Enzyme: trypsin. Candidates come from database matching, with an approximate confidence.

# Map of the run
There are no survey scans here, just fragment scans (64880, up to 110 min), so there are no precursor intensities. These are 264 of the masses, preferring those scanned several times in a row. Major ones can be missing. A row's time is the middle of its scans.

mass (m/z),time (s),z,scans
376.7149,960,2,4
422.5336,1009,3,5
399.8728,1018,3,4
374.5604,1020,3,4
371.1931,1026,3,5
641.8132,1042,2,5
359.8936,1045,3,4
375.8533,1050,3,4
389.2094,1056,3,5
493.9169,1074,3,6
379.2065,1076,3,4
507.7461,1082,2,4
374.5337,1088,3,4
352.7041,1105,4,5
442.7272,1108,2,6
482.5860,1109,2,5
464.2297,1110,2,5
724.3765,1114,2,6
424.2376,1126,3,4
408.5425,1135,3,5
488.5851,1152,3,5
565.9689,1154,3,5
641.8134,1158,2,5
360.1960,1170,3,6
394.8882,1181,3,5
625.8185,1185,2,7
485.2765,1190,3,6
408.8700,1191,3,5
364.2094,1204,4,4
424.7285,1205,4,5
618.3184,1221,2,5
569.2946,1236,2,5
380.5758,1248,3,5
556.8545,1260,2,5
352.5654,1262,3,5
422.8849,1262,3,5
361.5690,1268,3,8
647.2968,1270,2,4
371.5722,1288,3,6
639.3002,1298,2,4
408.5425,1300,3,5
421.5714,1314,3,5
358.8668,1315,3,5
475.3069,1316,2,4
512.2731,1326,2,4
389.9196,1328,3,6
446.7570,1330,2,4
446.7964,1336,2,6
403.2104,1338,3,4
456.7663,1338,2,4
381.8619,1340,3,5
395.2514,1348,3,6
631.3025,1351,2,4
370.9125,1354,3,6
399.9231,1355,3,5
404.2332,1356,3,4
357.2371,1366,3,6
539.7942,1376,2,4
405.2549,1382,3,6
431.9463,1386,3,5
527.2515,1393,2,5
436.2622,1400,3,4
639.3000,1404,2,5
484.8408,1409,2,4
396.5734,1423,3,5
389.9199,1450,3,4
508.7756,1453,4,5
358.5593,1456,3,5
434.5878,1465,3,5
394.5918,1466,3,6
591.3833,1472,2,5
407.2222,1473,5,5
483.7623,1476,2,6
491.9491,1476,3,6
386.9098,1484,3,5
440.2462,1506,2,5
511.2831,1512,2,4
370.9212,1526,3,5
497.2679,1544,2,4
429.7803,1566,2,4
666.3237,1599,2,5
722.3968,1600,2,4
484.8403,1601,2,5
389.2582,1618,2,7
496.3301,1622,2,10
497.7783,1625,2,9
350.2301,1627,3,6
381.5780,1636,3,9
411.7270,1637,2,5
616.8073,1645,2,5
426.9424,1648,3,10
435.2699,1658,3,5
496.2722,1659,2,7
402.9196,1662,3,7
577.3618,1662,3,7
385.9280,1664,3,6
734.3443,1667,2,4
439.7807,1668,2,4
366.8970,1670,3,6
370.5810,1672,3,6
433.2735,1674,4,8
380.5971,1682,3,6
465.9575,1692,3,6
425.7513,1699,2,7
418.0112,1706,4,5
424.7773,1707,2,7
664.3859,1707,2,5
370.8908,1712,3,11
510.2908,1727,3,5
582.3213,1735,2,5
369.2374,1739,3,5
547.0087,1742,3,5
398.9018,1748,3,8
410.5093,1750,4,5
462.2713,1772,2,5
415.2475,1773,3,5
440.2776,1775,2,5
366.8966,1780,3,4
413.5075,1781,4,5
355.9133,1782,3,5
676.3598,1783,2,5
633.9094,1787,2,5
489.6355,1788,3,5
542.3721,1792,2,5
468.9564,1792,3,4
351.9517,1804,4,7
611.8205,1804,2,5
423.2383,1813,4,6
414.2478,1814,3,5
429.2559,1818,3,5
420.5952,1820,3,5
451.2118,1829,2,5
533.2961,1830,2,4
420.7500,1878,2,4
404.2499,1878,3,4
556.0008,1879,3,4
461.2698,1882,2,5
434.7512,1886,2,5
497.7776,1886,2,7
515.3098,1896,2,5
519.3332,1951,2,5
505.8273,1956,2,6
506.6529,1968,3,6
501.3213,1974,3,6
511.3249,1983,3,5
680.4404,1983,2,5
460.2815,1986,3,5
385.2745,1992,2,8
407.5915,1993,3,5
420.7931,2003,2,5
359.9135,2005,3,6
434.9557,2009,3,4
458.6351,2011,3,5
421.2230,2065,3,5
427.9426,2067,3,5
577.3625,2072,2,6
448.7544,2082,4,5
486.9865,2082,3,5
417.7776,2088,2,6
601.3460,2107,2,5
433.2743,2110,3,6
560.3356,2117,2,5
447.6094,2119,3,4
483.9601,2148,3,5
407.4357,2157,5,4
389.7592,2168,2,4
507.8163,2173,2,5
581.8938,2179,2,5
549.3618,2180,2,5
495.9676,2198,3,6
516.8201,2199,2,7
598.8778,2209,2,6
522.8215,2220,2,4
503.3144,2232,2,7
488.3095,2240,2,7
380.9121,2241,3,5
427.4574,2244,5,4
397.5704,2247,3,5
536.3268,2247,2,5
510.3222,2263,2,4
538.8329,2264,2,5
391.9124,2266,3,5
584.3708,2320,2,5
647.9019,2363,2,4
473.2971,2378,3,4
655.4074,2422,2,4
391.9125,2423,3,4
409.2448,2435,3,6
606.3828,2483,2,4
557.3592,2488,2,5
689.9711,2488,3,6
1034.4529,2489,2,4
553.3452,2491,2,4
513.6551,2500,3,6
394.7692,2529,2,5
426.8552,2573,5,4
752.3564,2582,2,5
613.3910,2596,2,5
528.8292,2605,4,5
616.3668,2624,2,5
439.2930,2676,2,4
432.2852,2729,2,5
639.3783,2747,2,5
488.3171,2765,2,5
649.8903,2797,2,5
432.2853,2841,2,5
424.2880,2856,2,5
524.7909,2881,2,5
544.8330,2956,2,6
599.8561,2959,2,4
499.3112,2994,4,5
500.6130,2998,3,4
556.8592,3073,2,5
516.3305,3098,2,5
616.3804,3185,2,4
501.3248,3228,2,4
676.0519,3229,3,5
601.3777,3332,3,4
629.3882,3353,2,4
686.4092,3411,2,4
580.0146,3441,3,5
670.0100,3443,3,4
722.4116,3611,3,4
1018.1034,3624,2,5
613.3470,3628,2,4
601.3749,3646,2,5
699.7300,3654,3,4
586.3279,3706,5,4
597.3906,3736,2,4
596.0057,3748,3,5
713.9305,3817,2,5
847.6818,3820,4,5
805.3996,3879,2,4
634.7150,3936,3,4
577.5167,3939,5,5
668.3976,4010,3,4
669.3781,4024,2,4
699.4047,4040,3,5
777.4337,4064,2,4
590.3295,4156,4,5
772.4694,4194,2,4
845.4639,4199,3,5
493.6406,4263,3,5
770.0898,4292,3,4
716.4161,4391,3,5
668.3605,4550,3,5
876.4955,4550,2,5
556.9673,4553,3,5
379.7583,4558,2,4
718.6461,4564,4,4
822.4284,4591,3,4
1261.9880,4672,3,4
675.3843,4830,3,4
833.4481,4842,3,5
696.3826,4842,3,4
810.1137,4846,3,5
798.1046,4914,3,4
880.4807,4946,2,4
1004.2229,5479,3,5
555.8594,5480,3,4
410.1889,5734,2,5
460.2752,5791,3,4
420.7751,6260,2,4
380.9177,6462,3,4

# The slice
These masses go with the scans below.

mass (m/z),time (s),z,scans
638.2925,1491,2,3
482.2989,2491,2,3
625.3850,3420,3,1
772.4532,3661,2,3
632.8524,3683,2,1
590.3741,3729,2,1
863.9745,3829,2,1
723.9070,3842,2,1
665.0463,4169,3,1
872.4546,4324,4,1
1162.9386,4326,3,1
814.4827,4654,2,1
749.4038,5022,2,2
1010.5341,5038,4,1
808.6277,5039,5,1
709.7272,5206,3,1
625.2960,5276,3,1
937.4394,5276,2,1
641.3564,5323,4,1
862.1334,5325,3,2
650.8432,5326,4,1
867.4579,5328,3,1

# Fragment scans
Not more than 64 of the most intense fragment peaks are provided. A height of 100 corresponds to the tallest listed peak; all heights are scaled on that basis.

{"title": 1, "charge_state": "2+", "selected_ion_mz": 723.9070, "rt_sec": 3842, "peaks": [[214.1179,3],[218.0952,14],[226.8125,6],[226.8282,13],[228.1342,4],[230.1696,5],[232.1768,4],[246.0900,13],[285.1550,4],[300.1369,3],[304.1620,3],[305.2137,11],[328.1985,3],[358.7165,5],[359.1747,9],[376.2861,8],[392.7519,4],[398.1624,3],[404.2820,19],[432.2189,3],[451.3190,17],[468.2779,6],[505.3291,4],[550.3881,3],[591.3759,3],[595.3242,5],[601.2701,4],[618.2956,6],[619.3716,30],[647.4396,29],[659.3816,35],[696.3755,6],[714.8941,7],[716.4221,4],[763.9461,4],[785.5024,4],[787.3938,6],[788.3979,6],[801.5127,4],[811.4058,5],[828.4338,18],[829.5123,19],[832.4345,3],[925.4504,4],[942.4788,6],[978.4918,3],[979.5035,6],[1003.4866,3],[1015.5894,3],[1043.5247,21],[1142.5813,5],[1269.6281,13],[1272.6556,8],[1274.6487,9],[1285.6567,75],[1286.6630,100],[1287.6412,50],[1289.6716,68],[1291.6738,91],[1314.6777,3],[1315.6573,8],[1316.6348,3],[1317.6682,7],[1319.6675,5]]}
Proposed peptide: (+304.21)-VTNPLWQER
Confidence: near certain, 99%
Fragment annotation:
* 619.3716 = b3
* 1043.5247 = y8
* 829.5123 = b5
* 404.2820 = b1
* 828.4338 = y6
* 305.2137 = intact tag
* 376.2861 = a1
* 714.8941 = prec-H2O++
* 942.4788 = y7
* 618.2956 = y4
* 811.4058 = y6-NH3
* 716.4221 = b4
* 601.2701 = y4-NH3
* 925.4504 = y7-NH3
* 505.3291 = b2
* 801.5127 = a5
* 432.2189 = y3
* 591.3759 = a3
* 1015.5894 = b6
* 304.1620 = y2

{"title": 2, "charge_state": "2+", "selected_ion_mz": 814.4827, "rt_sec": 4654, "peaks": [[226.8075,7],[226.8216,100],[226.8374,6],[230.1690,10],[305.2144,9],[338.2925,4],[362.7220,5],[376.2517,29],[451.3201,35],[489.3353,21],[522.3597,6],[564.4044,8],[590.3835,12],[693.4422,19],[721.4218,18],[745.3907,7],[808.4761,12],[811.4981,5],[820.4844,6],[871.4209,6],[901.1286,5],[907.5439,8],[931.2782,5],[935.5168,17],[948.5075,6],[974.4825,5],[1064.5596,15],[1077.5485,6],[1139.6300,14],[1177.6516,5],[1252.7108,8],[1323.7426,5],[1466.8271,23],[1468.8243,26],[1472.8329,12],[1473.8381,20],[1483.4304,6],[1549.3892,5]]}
Proposed peptide: (+304.21)-AITMVDELK(+304.21)
Confidence: near certain, 99%
Fragment annotation:
* 451.3201 = y1
* 376.2517 = b1
* 489.3353 = b2
* 693.4422 = y3
* 721.4218 = b4
* 935.5168 = b6
* 1064.5596 = b7
* 1139.6300 = y7
* 590.3835 = b3
* 808.4761 = y4
* 305.2144 = intact tag
* 1252.7108 = y8
* 564.4044 = y2
* 907.5439 = y5
* 820.4844 = b5
* 1177.6516 = b8

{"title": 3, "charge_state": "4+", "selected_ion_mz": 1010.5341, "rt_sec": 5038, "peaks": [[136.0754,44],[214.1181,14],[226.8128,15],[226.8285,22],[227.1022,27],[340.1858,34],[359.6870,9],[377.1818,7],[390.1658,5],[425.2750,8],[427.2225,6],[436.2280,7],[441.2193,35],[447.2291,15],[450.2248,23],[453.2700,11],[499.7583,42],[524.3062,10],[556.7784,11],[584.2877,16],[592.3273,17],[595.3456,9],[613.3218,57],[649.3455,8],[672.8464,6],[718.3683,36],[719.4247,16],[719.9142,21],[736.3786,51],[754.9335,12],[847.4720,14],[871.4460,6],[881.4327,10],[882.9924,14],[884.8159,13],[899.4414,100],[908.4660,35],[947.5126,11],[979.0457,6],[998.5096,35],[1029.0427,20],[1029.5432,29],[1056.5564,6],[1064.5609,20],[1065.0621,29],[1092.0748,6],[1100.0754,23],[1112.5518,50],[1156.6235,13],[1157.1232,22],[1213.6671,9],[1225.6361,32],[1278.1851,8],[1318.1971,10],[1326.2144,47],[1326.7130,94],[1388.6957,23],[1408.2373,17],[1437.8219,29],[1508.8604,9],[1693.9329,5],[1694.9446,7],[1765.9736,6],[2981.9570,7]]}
Proposed peptide: (+304.21)-TADGSYVNLYPELLAAYEAGQAPK(+304.21)PNIHGNTR
Confidence: near certain, 99%
Fragment annotation:
* 899.4414 = b6
* 1326.7130 = y22++ isotope
* 736.3786 = b5
* 1112.5518 = b8
* 1326.2144 = y22++
* 136.0754 = imm. Y
* 718.3683 = b5-H2O
* 998.5096 = b7
* 908.4660 = y8
* 340.1858 = y6-H2O++
* 1225.6361 = b9
* 1029.5432 = y16++ isotope
* 1065.0621 = y17++ isotope
* 1437.8219 = y10
* 227.1022 = internal PE
* 1388.6957 = b10
* 1100.0754 = y18++
* 1157.1232 = y19++ isotope
* 1029.0427 = y16++
* 1064.5609 = y17++
* 592.3273 = b3
* 584.2877 = y5
* 447.2291 = y4
* 847.4720 = y13++
* 214.1181 = internal VN
* 882.9924 = y14++
* 1156.6235 = y19++
* 754.9335 = y11++
* 453.2700 = internal PELL
* 947.5126 = y15++
* 524.3062 = internal PELLA
* 881.4327 = b6-H2O
* 595.3456 = internal PELLAA
* 1508.8604 = y11
* 649.3455 = b4
* 377.1818 = internal YVN
* 1694.9446 = y13 isotope
* 871.4460 = a6
* 1693.9329 = y13
* 390.1658 = internal YPE

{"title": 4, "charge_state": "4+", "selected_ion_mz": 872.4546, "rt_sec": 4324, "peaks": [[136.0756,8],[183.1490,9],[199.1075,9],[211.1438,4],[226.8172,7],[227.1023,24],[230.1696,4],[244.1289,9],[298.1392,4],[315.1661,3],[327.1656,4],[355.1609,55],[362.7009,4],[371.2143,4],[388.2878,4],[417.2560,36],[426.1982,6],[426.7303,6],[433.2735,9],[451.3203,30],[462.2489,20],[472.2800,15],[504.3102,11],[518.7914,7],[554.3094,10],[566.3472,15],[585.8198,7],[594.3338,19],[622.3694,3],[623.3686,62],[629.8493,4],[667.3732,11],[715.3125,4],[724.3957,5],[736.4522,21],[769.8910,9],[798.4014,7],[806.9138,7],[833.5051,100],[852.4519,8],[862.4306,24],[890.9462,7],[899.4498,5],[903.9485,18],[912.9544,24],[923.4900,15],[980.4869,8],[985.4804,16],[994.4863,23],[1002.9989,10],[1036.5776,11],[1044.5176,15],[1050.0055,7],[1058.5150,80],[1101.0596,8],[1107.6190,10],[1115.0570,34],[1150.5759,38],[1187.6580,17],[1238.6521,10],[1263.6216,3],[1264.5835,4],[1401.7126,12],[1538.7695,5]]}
Proposed peptide: (+304.21)-QAYGQALAMYHGQTYQIAPEQPLGDK(+304.21)
Confidence: near certain, 99%
Fragment annotation:
* 833.5051 = y5
* 1058.5150 = b16++
* 623.3686 = y3
* 355.1609 = internal PEQ
* 1150.5759 = b18++
* 417.2560 = y5++
* 1115.0570 = b17++
* 451.3203 = y1
* 227.1023 = internal PE
* 862.4306 = b13++
* 912.9544 = b14++
* 994.4863 = b15++
* 736.4522 = y4
* 594.3338 = y8++
* 903.9485 = b14-H2O++
* 1187.6580 = y8
* 985.4804 = b15-H2O++
* 566.3472 = y2
* 472.2800 = y6-H2O++
* 923.4900 = b6
* 1401.7126 = b10
* 667.3732 = b3
* 504.3102 = b2
* 1036.5776 = b7
* 1238.6521 = b9
* 1107.6190 = b8
* 769.8910 = b11++
* 183.1490 = internal PL-CO
* 433.2735 = b1
* 199.1075 = internal PE-CO
* 852.4519 = b5
* 136.0756 = imm. Y
* 798.4014 = b12++
* 585.8198 = y8-NH3++
* 1050.0055 = b16-NH3++
* 426.1982 = internal APEQ
* 1538.7695 = b11
* 724.3957 = b4
* 211.1438 = internal PL
* 629.8493 = y9++
* 298.1392 = internal APE
* 1263.6216 = b20++

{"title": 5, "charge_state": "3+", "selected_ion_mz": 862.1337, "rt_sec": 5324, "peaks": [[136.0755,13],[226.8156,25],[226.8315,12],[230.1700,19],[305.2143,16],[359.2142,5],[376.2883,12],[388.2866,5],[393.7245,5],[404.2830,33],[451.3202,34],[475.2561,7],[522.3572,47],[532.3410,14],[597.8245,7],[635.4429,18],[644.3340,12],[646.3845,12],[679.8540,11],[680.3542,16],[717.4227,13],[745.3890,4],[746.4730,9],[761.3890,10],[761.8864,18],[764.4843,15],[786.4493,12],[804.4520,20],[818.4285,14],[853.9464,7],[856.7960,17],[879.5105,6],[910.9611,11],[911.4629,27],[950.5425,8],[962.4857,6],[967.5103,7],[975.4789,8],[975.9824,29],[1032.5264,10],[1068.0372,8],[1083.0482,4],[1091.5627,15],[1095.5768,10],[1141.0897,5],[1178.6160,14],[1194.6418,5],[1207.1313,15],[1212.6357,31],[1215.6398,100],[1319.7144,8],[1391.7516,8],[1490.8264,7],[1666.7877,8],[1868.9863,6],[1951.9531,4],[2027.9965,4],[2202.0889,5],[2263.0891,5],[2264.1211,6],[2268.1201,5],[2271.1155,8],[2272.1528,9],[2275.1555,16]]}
Proposed peptide: not identified

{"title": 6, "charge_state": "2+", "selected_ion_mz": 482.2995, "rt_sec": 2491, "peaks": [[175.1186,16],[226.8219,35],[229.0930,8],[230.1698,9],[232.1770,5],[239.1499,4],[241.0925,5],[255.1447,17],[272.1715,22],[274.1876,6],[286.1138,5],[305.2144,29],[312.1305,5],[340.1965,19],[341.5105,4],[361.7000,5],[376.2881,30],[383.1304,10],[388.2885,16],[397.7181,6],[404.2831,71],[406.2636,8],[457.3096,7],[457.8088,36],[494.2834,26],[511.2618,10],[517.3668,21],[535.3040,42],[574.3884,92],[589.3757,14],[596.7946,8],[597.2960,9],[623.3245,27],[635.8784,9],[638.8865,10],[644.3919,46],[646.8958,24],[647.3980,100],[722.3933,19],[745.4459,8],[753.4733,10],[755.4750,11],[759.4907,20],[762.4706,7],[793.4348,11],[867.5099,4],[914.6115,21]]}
Proposed peptide: no reliable match

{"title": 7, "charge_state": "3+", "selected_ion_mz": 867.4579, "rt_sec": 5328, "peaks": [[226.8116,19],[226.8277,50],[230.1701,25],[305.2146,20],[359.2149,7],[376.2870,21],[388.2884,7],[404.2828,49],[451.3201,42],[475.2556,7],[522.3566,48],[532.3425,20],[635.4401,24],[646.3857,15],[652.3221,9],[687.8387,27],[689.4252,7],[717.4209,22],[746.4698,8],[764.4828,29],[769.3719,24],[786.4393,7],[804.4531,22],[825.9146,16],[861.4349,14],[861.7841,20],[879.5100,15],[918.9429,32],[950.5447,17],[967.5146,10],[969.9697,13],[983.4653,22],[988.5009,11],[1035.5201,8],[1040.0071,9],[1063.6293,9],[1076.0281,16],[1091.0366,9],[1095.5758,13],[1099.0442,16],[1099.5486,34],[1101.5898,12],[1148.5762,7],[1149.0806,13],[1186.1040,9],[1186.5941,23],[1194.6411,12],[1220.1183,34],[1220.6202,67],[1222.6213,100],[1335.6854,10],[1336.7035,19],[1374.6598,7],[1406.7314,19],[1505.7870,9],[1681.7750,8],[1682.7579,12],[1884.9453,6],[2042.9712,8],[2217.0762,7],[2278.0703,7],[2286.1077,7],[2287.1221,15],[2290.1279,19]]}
Proposed peptide: unidentified

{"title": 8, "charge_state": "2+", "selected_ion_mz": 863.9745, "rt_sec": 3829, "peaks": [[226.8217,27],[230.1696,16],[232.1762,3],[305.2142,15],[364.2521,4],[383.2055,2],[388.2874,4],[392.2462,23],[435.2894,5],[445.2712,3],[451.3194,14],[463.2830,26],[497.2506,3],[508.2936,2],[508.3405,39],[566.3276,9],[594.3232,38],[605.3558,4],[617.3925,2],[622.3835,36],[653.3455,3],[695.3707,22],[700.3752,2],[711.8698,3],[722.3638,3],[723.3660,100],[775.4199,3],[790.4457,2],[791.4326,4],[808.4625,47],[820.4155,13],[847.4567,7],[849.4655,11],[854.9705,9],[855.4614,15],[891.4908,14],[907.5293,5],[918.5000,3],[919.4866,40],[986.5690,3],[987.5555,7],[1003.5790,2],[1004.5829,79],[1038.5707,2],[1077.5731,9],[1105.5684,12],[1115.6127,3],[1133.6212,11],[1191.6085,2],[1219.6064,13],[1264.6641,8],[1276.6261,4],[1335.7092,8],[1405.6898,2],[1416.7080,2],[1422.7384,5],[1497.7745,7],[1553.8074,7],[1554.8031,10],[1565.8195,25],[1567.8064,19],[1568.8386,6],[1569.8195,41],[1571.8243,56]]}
Proposed peptide: (+304.21)-SAMEPVWNGK(+304.21)
Confidence: near certain, 99%
Fragment annotation:
* 723.3660 = b4
* 1004.5829 = y6
* 808.4625 = y4
* 919.4866 = b6
* 508.3405 = y2
* 594.3232 = b3
* 622.3835 = y3
* 463.2830 = b2
* 392.2462 = b1
* 695.3707 = a4
* 855.4614 = prec-NH3++
* 305.2142 = intact tag
* 891.4908 = a6
* 451.3194 = y1
* 820.4155 = b5
* 1219.6064 = b8
* 1105.5684 = b7
* 1133.6212 = y7
* 1077.5731 = a7
* 854.9705 = prec-H2O++
* 566.3276 = a3
* 1264.6641 = y8
* 1335.7092 = y9
* 987.5555 = y6-NH3
* 907.5293 = y5
* 435.2894 = a2
* 1276.6261 = b9
* 364.2521 = a1
* 605.3558 = y3-NH3
* 791.4326 = y4-NH3
* 1115.6127 = y7-H2O
* 445.2712 = b2-H2O
* 497.2506 = internal PVWN
* 383.2055 = internal PVW
* 1191.6085 = a8

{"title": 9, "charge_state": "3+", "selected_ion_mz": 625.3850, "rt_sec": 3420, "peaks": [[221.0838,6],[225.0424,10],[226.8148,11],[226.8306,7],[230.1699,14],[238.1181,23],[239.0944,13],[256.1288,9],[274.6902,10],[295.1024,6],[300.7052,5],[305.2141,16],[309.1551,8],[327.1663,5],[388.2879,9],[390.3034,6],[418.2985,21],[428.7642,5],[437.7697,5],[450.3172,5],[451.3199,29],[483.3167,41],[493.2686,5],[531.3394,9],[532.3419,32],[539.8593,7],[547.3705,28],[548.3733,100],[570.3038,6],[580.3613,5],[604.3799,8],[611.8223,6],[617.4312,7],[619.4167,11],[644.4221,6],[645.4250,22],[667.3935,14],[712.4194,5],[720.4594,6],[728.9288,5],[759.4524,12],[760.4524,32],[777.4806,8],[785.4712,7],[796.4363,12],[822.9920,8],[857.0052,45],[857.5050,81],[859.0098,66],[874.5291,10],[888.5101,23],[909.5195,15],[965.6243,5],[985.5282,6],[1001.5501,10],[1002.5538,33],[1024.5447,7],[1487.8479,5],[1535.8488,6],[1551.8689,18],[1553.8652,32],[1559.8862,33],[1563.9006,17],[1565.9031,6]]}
Proposed peptide: (+304.21)-LK(+304.21)DIESEK(+304.21)
Confidence: near certain, 99%
Fragment annotation:
* 483.3167 = b3++
* 451.3199 = y1
* 418.2985 = b1
* 305.2141 = intact tag
* 909.5195 = y5
* 667.3935 = y3
* 796.4363 = y4
* 604.3799 = b5++
* 1024.5447 = y6
* 539.8593 = b4++
* 390.3034 = a1
* 965.6243 = b3
* 728.9288 = y7++
* 580.3613 = y2
* 712.4194 = b7++
Looks chimeric with: (+304.21)-LNIDQNPGTAPK(+304.21) (3+, m/z 626.03): b2 532.3419, y2 548.3733, b3 645.4250, y4 720.4594, b4 760.4524, y5 777.4806, y6 874.5291, b5 888.5101, b6 1002.5538

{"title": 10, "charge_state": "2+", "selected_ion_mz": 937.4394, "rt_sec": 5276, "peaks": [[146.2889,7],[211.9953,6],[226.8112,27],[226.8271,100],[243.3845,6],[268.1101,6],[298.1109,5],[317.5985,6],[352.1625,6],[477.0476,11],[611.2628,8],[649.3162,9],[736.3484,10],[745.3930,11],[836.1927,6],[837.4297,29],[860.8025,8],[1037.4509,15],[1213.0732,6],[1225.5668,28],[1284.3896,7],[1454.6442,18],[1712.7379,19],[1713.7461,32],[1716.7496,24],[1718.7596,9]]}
Proposed peptide: (+304.21)-DNDSWDLLSSMMR
Confidence: very likely, 90%
Fragment annotation:
* 837.4297 = y7
* 1225.5668 = y10
* 1454.6442 = y12
* 1037.4509 = b6
* 736.3484 = b4
* 649.3162 = b3
* 611.2628 = y5

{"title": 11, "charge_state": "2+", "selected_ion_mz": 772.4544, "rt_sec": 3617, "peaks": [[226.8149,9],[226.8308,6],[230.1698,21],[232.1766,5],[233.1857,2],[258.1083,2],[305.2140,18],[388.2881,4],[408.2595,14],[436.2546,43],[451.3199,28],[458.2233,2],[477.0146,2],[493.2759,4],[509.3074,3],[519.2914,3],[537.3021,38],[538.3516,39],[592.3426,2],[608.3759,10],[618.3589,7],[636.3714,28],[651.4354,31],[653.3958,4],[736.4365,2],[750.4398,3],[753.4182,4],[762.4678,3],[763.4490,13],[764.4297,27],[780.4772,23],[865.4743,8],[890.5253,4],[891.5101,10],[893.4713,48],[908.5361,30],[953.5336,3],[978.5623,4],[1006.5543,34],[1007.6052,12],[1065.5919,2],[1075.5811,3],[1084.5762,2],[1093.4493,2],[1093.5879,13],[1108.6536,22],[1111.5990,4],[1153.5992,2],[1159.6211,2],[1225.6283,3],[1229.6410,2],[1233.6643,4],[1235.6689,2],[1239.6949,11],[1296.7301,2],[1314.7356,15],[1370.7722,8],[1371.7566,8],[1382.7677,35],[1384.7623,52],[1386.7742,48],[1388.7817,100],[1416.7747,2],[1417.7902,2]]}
Proposed peptide: (+304.21)-MTVQELSK(+304.21)
Confidence: near certain, 99%
Fragment annotation:
* 893.4713 = b5
* 436.2546 = b1
* 538.3516 = y2
* 537.3021 = b2
* 1006.5543 = b6
* 651.4354 = y3
* 908.5361 = y5
* 451.3199 = y1
* 636.3714 = b3
* 764.4297 = b4
* 780.4772 = y4
* 1108.6536 = y7
* 305.2140 = intact tag
* 408.2595 = a1
* 763.4490 = prec-H2O++
* 1093.5879 = b7
* 1007.6052 = y6
* 891.5101 = y5-NH3
* 608.3759 = a3
* 865.4743 = a5
* 618.3589 = b3-H2O
* 890.5253 = y5-H2O
* 978.5623 = a6
* 509.3074 = a2
* 1075.5811 = b7-H2O
* 762.4678 = y4-H2O
* 519.2914 = b2-H2O
* 258.1083 = internal QE
* 736.4365 = a4
* 1065.5919 = a7
* 458.2233 = internal TVQE

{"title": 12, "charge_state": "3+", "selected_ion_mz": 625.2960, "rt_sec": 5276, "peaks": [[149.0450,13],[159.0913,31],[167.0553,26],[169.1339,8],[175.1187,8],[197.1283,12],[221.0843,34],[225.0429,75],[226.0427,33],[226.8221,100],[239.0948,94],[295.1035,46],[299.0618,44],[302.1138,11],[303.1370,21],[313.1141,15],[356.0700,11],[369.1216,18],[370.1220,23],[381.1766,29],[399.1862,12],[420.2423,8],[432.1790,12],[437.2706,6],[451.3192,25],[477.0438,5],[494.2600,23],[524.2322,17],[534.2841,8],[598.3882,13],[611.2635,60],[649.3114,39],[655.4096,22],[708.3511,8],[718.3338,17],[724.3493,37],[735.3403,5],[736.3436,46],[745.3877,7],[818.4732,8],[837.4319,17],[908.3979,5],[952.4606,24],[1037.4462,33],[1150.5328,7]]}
Same neutral mass as scan 10, at another charge and at about the same time. Shared peaks include that scan's b3, b4, b6, y5 and y7.
Proposed peptide: (+304.21)-DNDSWDLLSSMMR
Confidence: near certain, 99%
Fragment annotation:
* 611.2635 = y5
* 736.3436 = b4
* 649.3114 = b3
* 724.3493 = y6
* 1037.4462 = b6
* 159.0913 = imm. W
* 952.4606 = y8
* 718.3338 = b4-H2O
* 837.4319 = y7
* 524.2322 = y4
* 420.2423 = b1
* 534.2841 = b2
* 708.3511 = a4
* 175.1187 = y1
* 1150.5328 = b7

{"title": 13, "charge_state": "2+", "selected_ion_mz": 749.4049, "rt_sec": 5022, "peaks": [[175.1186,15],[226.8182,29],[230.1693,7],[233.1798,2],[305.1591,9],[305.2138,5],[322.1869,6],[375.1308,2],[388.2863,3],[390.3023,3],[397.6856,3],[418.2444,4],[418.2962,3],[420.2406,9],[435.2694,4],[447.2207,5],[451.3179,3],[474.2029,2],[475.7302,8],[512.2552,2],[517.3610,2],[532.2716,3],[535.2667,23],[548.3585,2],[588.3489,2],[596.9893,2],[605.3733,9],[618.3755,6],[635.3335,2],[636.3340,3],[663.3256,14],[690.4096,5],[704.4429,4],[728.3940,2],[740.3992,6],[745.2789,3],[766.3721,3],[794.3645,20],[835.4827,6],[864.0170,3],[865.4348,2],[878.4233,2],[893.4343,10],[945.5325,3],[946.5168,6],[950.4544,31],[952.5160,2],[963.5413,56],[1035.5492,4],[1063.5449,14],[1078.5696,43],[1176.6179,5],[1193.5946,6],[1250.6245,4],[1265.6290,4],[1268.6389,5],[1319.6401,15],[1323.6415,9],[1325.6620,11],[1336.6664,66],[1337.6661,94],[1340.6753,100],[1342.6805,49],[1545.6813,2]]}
Proposed peptide: (+304.21)-DDQMVGLLFR
Confidence: near certain, 99%
Fragment annotation:
* 963.5413 = y8
* 1078.5696 = y9
* 950.4544 = b6
* 535.2667 = b2
* 794.3645 = b4
* 175.1186 = y1
* 1063.5449 = b7
* 663.3256 = b3
* 893.4343 = b5
* 305.1591 = y2-NH3
* 420.2406 = b1
* 605.3733 = y5
* 322.1869 = y2
* 740.3992 = prec-H2O++
* 835.4827 = y7
* 946.5168 = y8-NH3
* 305.2138 = intact tag
* 1176.6179 = b8
* 435.2694 = y3
* 418.2444 = y7++
* 704.4429 = y6
* 1035.5492 = a7
* 766.3721 = a4
* 865.4348 = a5
* 548.3585 = y4
* 375.1308 = internal DQM
* 588.3489 = y5-NH3
* 474.2029 = internal DQMV
* 635.3335 = a3

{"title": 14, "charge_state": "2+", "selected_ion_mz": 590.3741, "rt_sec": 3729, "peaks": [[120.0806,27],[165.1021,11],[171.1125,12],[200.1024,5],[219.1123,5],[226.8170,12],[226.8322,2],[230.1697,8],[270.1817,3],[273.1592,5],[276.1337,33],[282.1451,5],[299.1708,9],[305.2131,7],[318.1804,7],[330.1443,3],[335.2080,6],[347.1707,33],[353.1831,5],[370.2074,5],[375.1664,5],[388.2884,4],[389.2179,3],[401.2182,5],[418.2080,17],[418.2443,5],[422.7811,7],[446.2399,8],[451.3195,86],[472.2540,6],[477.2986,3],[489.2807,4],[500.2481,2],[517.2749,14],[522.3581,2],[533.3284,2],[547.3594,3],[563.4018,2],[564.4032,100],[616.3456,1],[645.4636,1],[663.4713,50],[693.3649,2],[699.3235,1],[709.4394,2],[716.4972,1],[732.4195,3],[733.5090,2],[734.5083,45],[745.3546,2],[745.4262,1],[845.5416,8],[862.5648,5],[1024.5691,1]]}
Proposed peptide: VAFQAVIK(+304.21)
Confidence: near certain, 99%
Fragment annotation:
* 564.4032 = y2
* 451.3195 = y1
* 663.4713 = y3
* 734.5083 = y4
* 276.1337 = internal FQ
* 347.1707 = internal AFQ
* 120.0806 = imm. F
* 418.2080 = internal AFQA
* 517.2749 = b5
* 171.1125 = b2
* 299.1708 = internal QAV
* 845.5416 = y5-NH3
* 446.2399 = b4
* 318.1804 = b3
* 305.2131 = intact tag
* 862.5648 = y5
* 418.2443 = a4
* 200.1024 = internal QA
* 219.1123 = internal AF
* 489.2807 = a5
* 500.2481 = b5-NH3
* 616.3456 = b6
* 645.4636 = y3-H2O
* 716.4972 = y4-H2O

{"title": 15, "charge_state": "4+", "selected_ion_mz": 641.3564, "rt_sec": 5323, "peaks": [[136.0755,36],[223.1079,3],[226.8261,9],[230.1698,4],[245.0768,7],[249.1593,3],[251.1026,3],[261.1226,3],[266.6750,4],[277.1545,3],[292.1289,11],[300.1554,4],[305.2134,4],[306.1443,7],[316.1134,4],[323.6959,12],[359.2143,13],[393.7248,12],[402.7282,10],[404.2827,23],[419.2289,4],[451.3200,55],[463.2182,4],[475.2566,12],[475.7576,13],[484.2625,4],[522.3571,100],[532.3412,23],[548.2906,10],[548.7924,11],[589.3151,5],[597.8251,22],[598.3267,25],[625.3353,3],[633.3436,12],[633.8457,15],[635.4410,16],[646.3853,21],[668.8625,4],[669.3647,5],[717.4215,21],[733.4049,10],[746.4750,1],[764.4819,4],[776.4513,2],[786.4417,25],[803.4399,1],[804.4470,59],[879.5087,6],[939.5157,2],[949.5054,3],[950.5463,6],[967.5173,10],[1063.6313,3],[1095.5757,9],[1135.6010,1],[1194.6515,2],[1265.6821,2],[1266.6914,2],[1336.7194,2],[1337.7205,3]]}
Proposed peptide: (+304.21)-VQNASYQVAAYLADEIAK(+304.21)
Confidence: near certain, 99%
Fragment annotation:
* 522.3571 = y2
* 804.4470 = b5
* 451.3200 = y1
* 136.0755 = imm. Y
* 786.4417 = b5-H2O
* 532.3412 = b2
* 404.2827 = b1
* 646.3853 = b3
* 717.4215 = b4
* 635.4410 = y3
* 292.1289 = internal YQ
* 967.5173 = b6
* 1095.5757 = b7
* 245.0768 = internal DE
* 306.1443 = internal AAY
* 879.5087 = y5
* 950.5463 = y6
* 316.1134 = internal ADE
* 305.2134 = intact tag
* 300.1554 = internal LAD
* 419.2289 = internal AAYL
* 463.2182 = internal YLAD
* 764.4819 = y4
* 249.1593 = internal YL-CO
* 251.1026 = internal SY
* 277.1545 = internal YL
* 223.1079 = internal SY-CO
* 949.5054 = b6-H2O
* 1063.6313 = y7
* 1194.6515 = b8
* 1266.6914 = b9 isotope
* 939.5157 = a6
* 1265.6821 = b9
* 1336.7194 = b10
* 746.4750 = y4-H2O

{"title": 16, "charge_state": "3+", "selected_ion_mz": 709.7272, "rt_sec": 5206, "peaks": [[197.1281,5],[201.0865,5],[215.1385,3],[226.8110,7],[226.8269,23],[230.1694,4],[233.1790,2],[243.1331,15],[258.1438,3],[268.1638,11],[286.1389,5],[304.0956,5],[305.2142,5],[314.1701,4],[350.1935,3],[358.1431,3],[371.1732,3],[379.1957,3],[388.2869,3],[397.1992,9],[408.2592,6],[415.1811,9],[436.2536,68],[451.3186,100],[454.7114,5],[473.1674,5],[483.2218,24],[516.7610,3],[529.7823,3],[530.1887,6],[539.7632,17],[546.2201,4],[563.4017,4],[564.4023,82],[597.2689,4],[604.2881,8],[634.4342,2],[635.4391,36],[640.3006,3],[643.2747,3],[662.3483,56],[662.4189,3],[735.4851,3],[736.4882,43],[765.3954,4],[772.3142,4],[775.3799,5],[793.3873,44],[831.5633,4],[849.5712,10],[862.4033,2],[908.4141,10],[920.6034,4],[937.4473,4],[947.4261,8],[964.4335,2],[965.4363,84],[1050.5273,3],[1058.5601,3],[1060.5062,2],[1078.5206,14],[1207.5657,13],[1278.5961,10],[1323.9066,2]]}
Proposed peptide: (+304.21)-MPEMN(+0.98)GLEALTAIK(+304.21)
Confidence: toss-up, 50%
Not ruled out: (+304.21)-MPEMN(+0.98)GIEALTAIK(+304.21) [toss-up, 50%]
I/L variants: identical fragment masses.
Fragment annotation under the best match:
* 451.3186 = y1
* 965.4363 = b6
* 564.4023 = y2
* 436.2536 = b1
* 662.3483 = b3
* 793.3873 = b4
* 736.4882 = y4
* 635.4391 = y3
* 243.1331 = internal LE
* 1078.5206 = b7
* 1207.5657 = b8
* 1278.5961 = b9
* 908.4141 = b5
* 849.5712 = y5
* 415.1811 = internal N(+0.98)GLE
* 947.4261 = b6-H2O
* 530.1887 = internal PEMN(+0.98)G
* 408.2592 = a1
* 473.1674 = internal PEMN(+0.98)
* 305.2142 = intact tag
* 304.0956 = internal MN(+0.98)G
* 775.3799 = b4-H2O
* 286.1389 = internal N(+0.98)GL
* 197.1281 = internal LT-H2O
* 201.0865 = internal EA
* 831.5633 = y5-H2O
* 920.6034 = y6
* 314.1701 = internal LEA
* 937.4473 = a6
* 765.3954 = a4
* 215.1385 = internal LT
* 1050.5273 = a7
* 358.1431 = internal PEM
* 643.2747 = internal PEMN(+0.98)GL
* 1060.5062 = b7-H2O

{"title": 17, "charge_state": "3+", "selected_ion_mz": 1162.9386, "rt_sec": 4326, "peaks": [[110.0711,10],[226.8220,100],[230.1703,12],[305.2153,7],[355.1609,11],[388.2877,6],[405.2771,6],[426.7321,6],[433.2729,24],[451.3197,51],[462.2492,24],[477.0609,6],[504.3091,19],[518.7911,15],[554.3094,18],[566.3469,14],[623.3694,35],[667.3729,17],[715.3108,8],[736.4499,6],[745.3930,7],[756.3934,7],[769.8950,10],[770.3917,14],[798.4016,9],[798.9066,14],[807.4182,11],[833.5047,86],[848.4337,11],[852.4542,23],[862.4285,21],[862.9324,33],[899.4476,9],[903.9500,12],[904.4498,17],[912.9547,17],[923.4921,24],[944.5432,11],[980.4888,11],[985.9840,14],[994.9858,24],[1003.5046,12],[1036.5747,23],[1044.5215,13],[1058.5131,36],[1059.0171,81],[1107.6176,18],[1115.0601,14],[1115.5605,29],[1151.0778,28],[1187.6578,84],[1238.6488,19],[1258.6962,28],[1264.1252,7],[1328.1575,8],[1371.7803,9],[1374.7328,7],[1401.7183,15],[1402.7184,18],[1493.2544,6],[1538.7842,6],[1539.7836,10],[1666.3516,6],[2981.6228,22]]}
The same neutral mass as scan 4, at another charge and at about the same time. Shared peaks include scan 4's b16++, b17++, y1, y2, y3, y4, y5 and y8.
Proposed peptide: (+304.21)-QAYGQALAMYHGQTYQIAPEQPLGDK(+304.21)
Confidence: near certain, 99%
Fragment annotation:
* 833.5047 = y5
* 1187.6578 = y8
* 1059.0171 = b16++ isotope
* 451.3197 = y1
* 1058.5131 = b16++
* 623.3694 = y3
* 862.9324 = b13++ isotope
* 1115.5605 = b17++ isotope
* 1258.6962 = y9
* 923.4921 = b6
* 433.2729 = b1
* 852.4542 = b5
* 1036.5747 = b7
* 862.4285 = b13++
* 504.3091 = b2
* 1238.6488 = b9
* 1107.6176 = b8
* 1402.7184 = b10 isotope
* 904.4498 = b14-NH3++
* 667.3729 = b3
* 912.9547 = b14++
* 1401.7183 = b10
* 1115.0601 = b17++
* 566.3469 = y2
* 798.9066 = b12++ isotope
* 770.3917 = b11++ isotope
* 903.9500 = b14-H2O++
* 355.1609 = internal PEQ
* 944.5432 = y6-NH3
* 769.8950 = b11++
* 110.0711 = imm. H
* 1539.7836 = b11 isotope
* 798.4016 = b12++
* 1371.7803 = y10
* 305.2153 = intact tag
* 405.2771 = a1
* 1538.7842 = b11
* 736.4499 = y4

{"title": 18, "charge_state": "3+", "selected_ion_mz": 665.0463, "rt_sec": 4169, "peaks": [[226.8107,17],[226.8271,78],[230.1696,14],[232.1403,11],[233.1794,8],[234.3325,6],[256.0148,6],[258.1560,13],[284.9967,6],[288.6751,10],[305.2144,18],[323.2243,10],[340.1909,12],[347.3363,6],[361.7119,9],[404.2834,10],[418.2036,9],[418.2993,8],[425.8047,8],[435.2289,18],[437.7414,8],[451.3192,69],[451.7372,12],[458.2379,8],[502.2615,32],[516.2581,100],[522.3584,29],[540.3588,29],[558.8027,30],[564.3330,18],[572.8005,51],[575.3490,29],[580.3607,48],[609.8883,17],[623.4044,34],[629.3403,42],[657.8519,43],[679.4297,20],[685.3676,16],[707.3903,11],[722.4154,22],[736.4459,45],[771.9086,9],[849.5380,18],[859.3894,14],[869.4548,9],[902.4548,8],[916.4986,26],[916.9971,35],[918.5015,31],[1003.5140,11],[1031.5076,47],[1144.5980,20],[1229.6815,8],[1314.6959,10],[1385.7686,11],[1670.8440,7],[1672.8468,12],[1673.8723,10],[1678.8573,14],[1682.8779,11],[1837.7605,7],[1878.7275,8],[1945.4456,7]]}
Proposed peptide: (+304.21)-RDYYEILGVEK(+304.21)
Confidence: near certain, 99%
Fragment annotation:
* 516.2581 = b5++
* 451.3192 = y1
* 572.8005 = b6++
* 580.3607 = y2
* 1031.5076 = b5
* 736.4459 = y4
* 657.8519 = b8++
* 629.3403 = b7++
* 1144.5980 = b6
* 679.4297 = y3
* 305.2144 = intact tag
* 849.5380 = y5
* 451.7372 = b4++
* 707.3903 = b9++
* 1003.5140 = a5
* 1314.6959 = b8
* 288.6751 = b2++
* 771.9086 = b10++

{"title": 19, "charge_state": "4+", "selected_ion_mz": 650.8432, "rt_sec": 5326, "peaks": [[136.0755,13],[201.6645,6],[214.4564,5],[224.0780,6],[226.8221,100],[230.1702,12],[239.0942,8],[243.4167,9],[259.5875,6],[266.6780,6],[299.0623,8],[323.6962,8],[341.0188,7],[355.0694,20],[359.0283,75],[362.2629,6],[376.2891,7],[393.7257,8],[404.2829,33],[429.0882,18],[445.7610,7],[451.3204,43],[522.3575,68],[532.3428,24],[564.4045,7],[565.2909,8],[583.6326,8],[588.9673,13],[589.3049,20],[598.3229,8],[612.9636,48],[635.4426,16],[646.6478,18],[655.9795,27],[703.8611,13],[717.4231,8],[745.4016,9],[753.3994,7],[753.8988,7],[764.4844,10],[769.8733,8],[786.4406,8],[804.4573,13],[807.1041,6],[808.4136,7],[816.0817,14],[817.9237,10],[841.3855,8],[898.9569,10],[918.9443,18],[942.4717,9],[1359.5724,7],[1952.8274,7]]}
Relative to scan 15, this peptide measures about 37.95 Da heavier. Shared peaks include that scan's b1, b2, b4, b5, y1, y2, y3 and y4.
Proposed peptide: (+304.21)-VQNASYQVAAYLADEIAK(+304.21) with a calcium ion in place of two protons (+37.947 Da) (unlocalised)
Confidence: very likely, 90%
Fragment annotation:
* 522.3575 = y2
* 451.3204 = y1
* 404.2829 = b1
* 532.3428 = b2
* 635.4426 = y3
* 136.0755 = imm. Y
* 804.4573 = b5
* 703.8611 = y10++
* 898.9569 = y13++
* 764.4844 = y4
* 942.4717 = y14++
* 717.4231 = b4
* 786.4406 = b5-H2O
* 753.8988 = y11++ isotope
* 753.3994 = y11++
* 808.4136 = y12-H2O++
* 376.2891 = a1

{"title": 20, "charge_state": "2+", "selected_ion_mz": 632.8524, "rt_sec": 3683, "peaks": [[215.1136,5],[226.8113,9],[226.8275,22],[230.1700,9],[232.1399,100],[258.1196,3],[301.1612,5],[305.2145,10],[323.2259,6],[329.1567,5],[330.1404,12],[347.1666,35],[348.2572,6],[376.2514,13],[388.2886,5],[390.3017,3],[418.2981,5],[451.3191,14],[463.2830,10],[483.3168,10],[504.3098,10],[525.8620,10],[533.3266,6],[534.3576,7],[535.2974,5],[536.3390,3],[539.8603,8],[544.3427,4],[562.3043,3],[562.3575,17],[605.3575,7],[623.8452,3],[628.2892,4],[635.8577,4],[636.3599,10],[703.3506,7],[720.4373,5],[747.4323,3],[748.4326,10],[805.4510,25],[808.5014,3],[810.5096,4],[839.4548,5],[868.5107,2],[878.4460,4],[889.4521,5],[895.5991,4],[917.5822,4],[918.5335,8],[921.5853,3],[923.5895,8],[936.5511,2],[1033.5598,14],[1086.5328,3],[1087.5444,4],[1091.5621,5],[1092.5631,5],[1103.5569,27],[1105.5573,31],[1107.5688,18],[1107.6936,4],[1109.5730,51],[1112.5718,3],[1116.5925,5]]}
Proposed peptide: (+304.21)-ASVWGIN(+0.98)GR
Confidence: near certain, 99%
Fragment annotation:
* 232.1399 = y2
* 347.1666 = y3
* 805.4510 = b5
* 1033.5598 = b7
* 376.2514 = b1
* 330.1404 = y3-NH3
* 748.4326 = b4
* 305.2145 = intact tag
* 463.2830 = b2
* 918.5335 = b6
* 703.3506 = y6
* 534.3576 = a3
* 348.2572 = a1
* 889.4521 = y8
* 215.1136 = y2-NH3
* 329.1567 = y3-H2O
* 720.4373 = a4
* 544.3427 = b3-H2O
* 623.8452 = prec-H2O++

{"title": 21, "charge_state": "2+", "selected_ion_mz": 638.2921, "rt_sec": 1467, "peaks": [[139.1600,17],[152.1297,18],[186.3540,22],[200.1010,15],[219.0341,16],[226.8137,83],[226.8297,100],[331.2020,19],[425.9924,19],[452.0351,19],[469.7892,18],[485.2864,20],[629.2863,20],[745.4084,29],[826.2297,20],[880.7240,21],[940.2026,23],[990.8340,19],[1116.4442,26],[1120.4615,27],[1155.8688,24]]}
Proposed peptide: unknown

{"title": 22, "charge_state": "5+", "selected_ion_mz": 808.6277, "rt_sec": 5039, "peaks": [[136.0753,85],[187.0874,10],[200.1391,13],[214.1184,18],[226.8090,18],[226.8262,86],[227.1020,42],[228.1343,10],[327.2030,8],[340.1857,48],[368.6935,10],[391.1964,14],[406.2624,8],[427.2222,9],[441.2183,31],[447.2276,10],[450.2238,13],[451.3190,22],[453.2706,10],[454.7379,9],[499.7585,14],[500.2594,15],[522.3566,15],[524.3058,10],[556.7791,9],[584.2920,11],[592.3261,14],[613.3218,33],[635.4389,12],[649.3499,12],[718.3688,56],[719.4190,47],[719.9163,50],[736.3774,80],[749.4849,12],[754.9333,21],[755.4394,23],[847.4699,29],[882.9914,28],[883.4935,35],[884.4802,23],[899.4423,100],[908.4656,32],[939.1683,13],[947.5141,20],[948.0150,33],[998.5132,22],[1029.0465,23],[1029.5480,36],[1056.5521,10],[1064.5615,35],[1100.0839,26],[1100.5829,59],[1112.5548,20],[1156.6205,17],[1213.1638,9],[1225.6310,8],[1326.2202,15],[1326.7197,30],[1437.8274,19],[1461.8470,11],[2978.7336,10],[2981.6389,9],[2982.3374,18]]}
The same neutral mass as scan 3, at another charge and at about the same time. Shared peaks include that scan's y13++, y14++, y15++, y16++, y17++, y18++, y19++ and y22++.
Proposed peptide: (+304.21)-TADGSYVNLYPELLAAYEAGQAPK(+304.21)PNIHGNTR
Confidence: near certain, 99%
Fragment annotation:
* 899.4423 = b6
* 136.0753 = imm. Y
* 736.3774 = b5
* 1100.5829 = y18++ isotope
* 718.3688 = b5-H2O
* 719.9163 = y10++ isotope
* 340.1857 = y6-H2O++
* 719.4190 = y10++
* 227.1020 = internal PE
* 1029.5480 = y16++ isotope
* 1064.5615 = y17++
* 883.4935 = y14++ isotope
* 948.0150 = y15++ isotope
* 908.4656 = y8
* 1326.7197 = y22++ isotope
* 847.4699 = y13++
* 882.9914 = y14++
* 1100.0839 = y18++
* 884.4802 = y22+++
* 755.4394 = y11++ isotope
* 1029.0465 = y16++
* 998.5132 = b7
* 754.9333 = y11++
* 947.5141 = y15++
* 1112.5548 = b8
* 1437.8274 = y10
* 214.1184 = internal VN
* 1156.6205 = y19++
* 1326.2202 = y22++
* 391.1964 = internal NLY
* 592.3261 = b3
* 200.1391 = internal NL-CO
* 649.3499 = b4
* 584.2920 = y5
* 447.2276 = y4
* 228.1343 = internal NL
* 453.2706 = internal PELL
* 524.3058 = internal PELLA
* 1213.1638 = y20++
* 454.7379 = y8++
* 406.2624 = b1
* 327.2030 = internal VNL
* 1225.6310 = b9

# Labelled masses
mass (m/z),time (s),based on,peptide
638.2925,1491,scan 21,unknown
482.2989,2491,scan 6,unknown
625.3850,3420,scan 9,(+304.21)-LK(+304.21)DIESEK(+304.21)
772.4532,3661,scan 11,(+304.21)-MTVQELSK(+304.21)
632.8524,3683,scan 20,(+304.21)-ASVWGIN(+0.98)GR
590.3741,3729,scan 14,VAFQAVIK(+304.21)
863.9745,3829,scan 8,(+304.21)-SAMEPVWNGK(+304.21)
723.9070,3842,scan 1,(+304.21)-VTNPLWQER
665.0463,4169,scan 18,(+304.21)-RDYYEILGVEK(+304.21)
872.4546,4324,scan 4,(+304.21)-QAYGQALAMYHGQTYQIAPEQPLGDK(+304.21)
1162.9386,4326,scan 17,(+304.21)-QAYGQALAMYHGQTYQIAPEQPLGDK(+304.21)
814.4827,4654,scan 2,(+304.21)-AITMVDELK(+304.21)
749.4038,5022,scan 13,(+304.21)-DDQMVGLLFR
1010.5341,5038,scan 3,(+304.21)-TADGSYVNLYPELLAAYEAGQAPK(+304.21)PNIHGNTR
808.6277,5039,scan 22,(+304.21)-TADGSYVNLYPELLAAYEAGQAPK(+304.21)PNIHGNTR
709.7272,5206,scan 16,(+304.21)-MPEMN(+0.98)GLEALTAIK(+304.21) (I or L uncertain)
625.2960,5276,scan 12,(+304.21)-DNDSWDLLSSMMR
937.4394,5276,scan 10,(+304.21)-DNDSWDLLSSMMR
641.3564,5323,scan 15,(+304.21)-VQNASYQVAAYLADEIAK(+304.21)
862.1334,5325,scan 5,unknown
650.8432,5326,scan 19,(+304.21)-VQNASYQVAAYLADEIAK(+304.21) + a calcium ion in place of two protons (+37.947 Da) (site open)
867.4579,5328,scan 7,unknown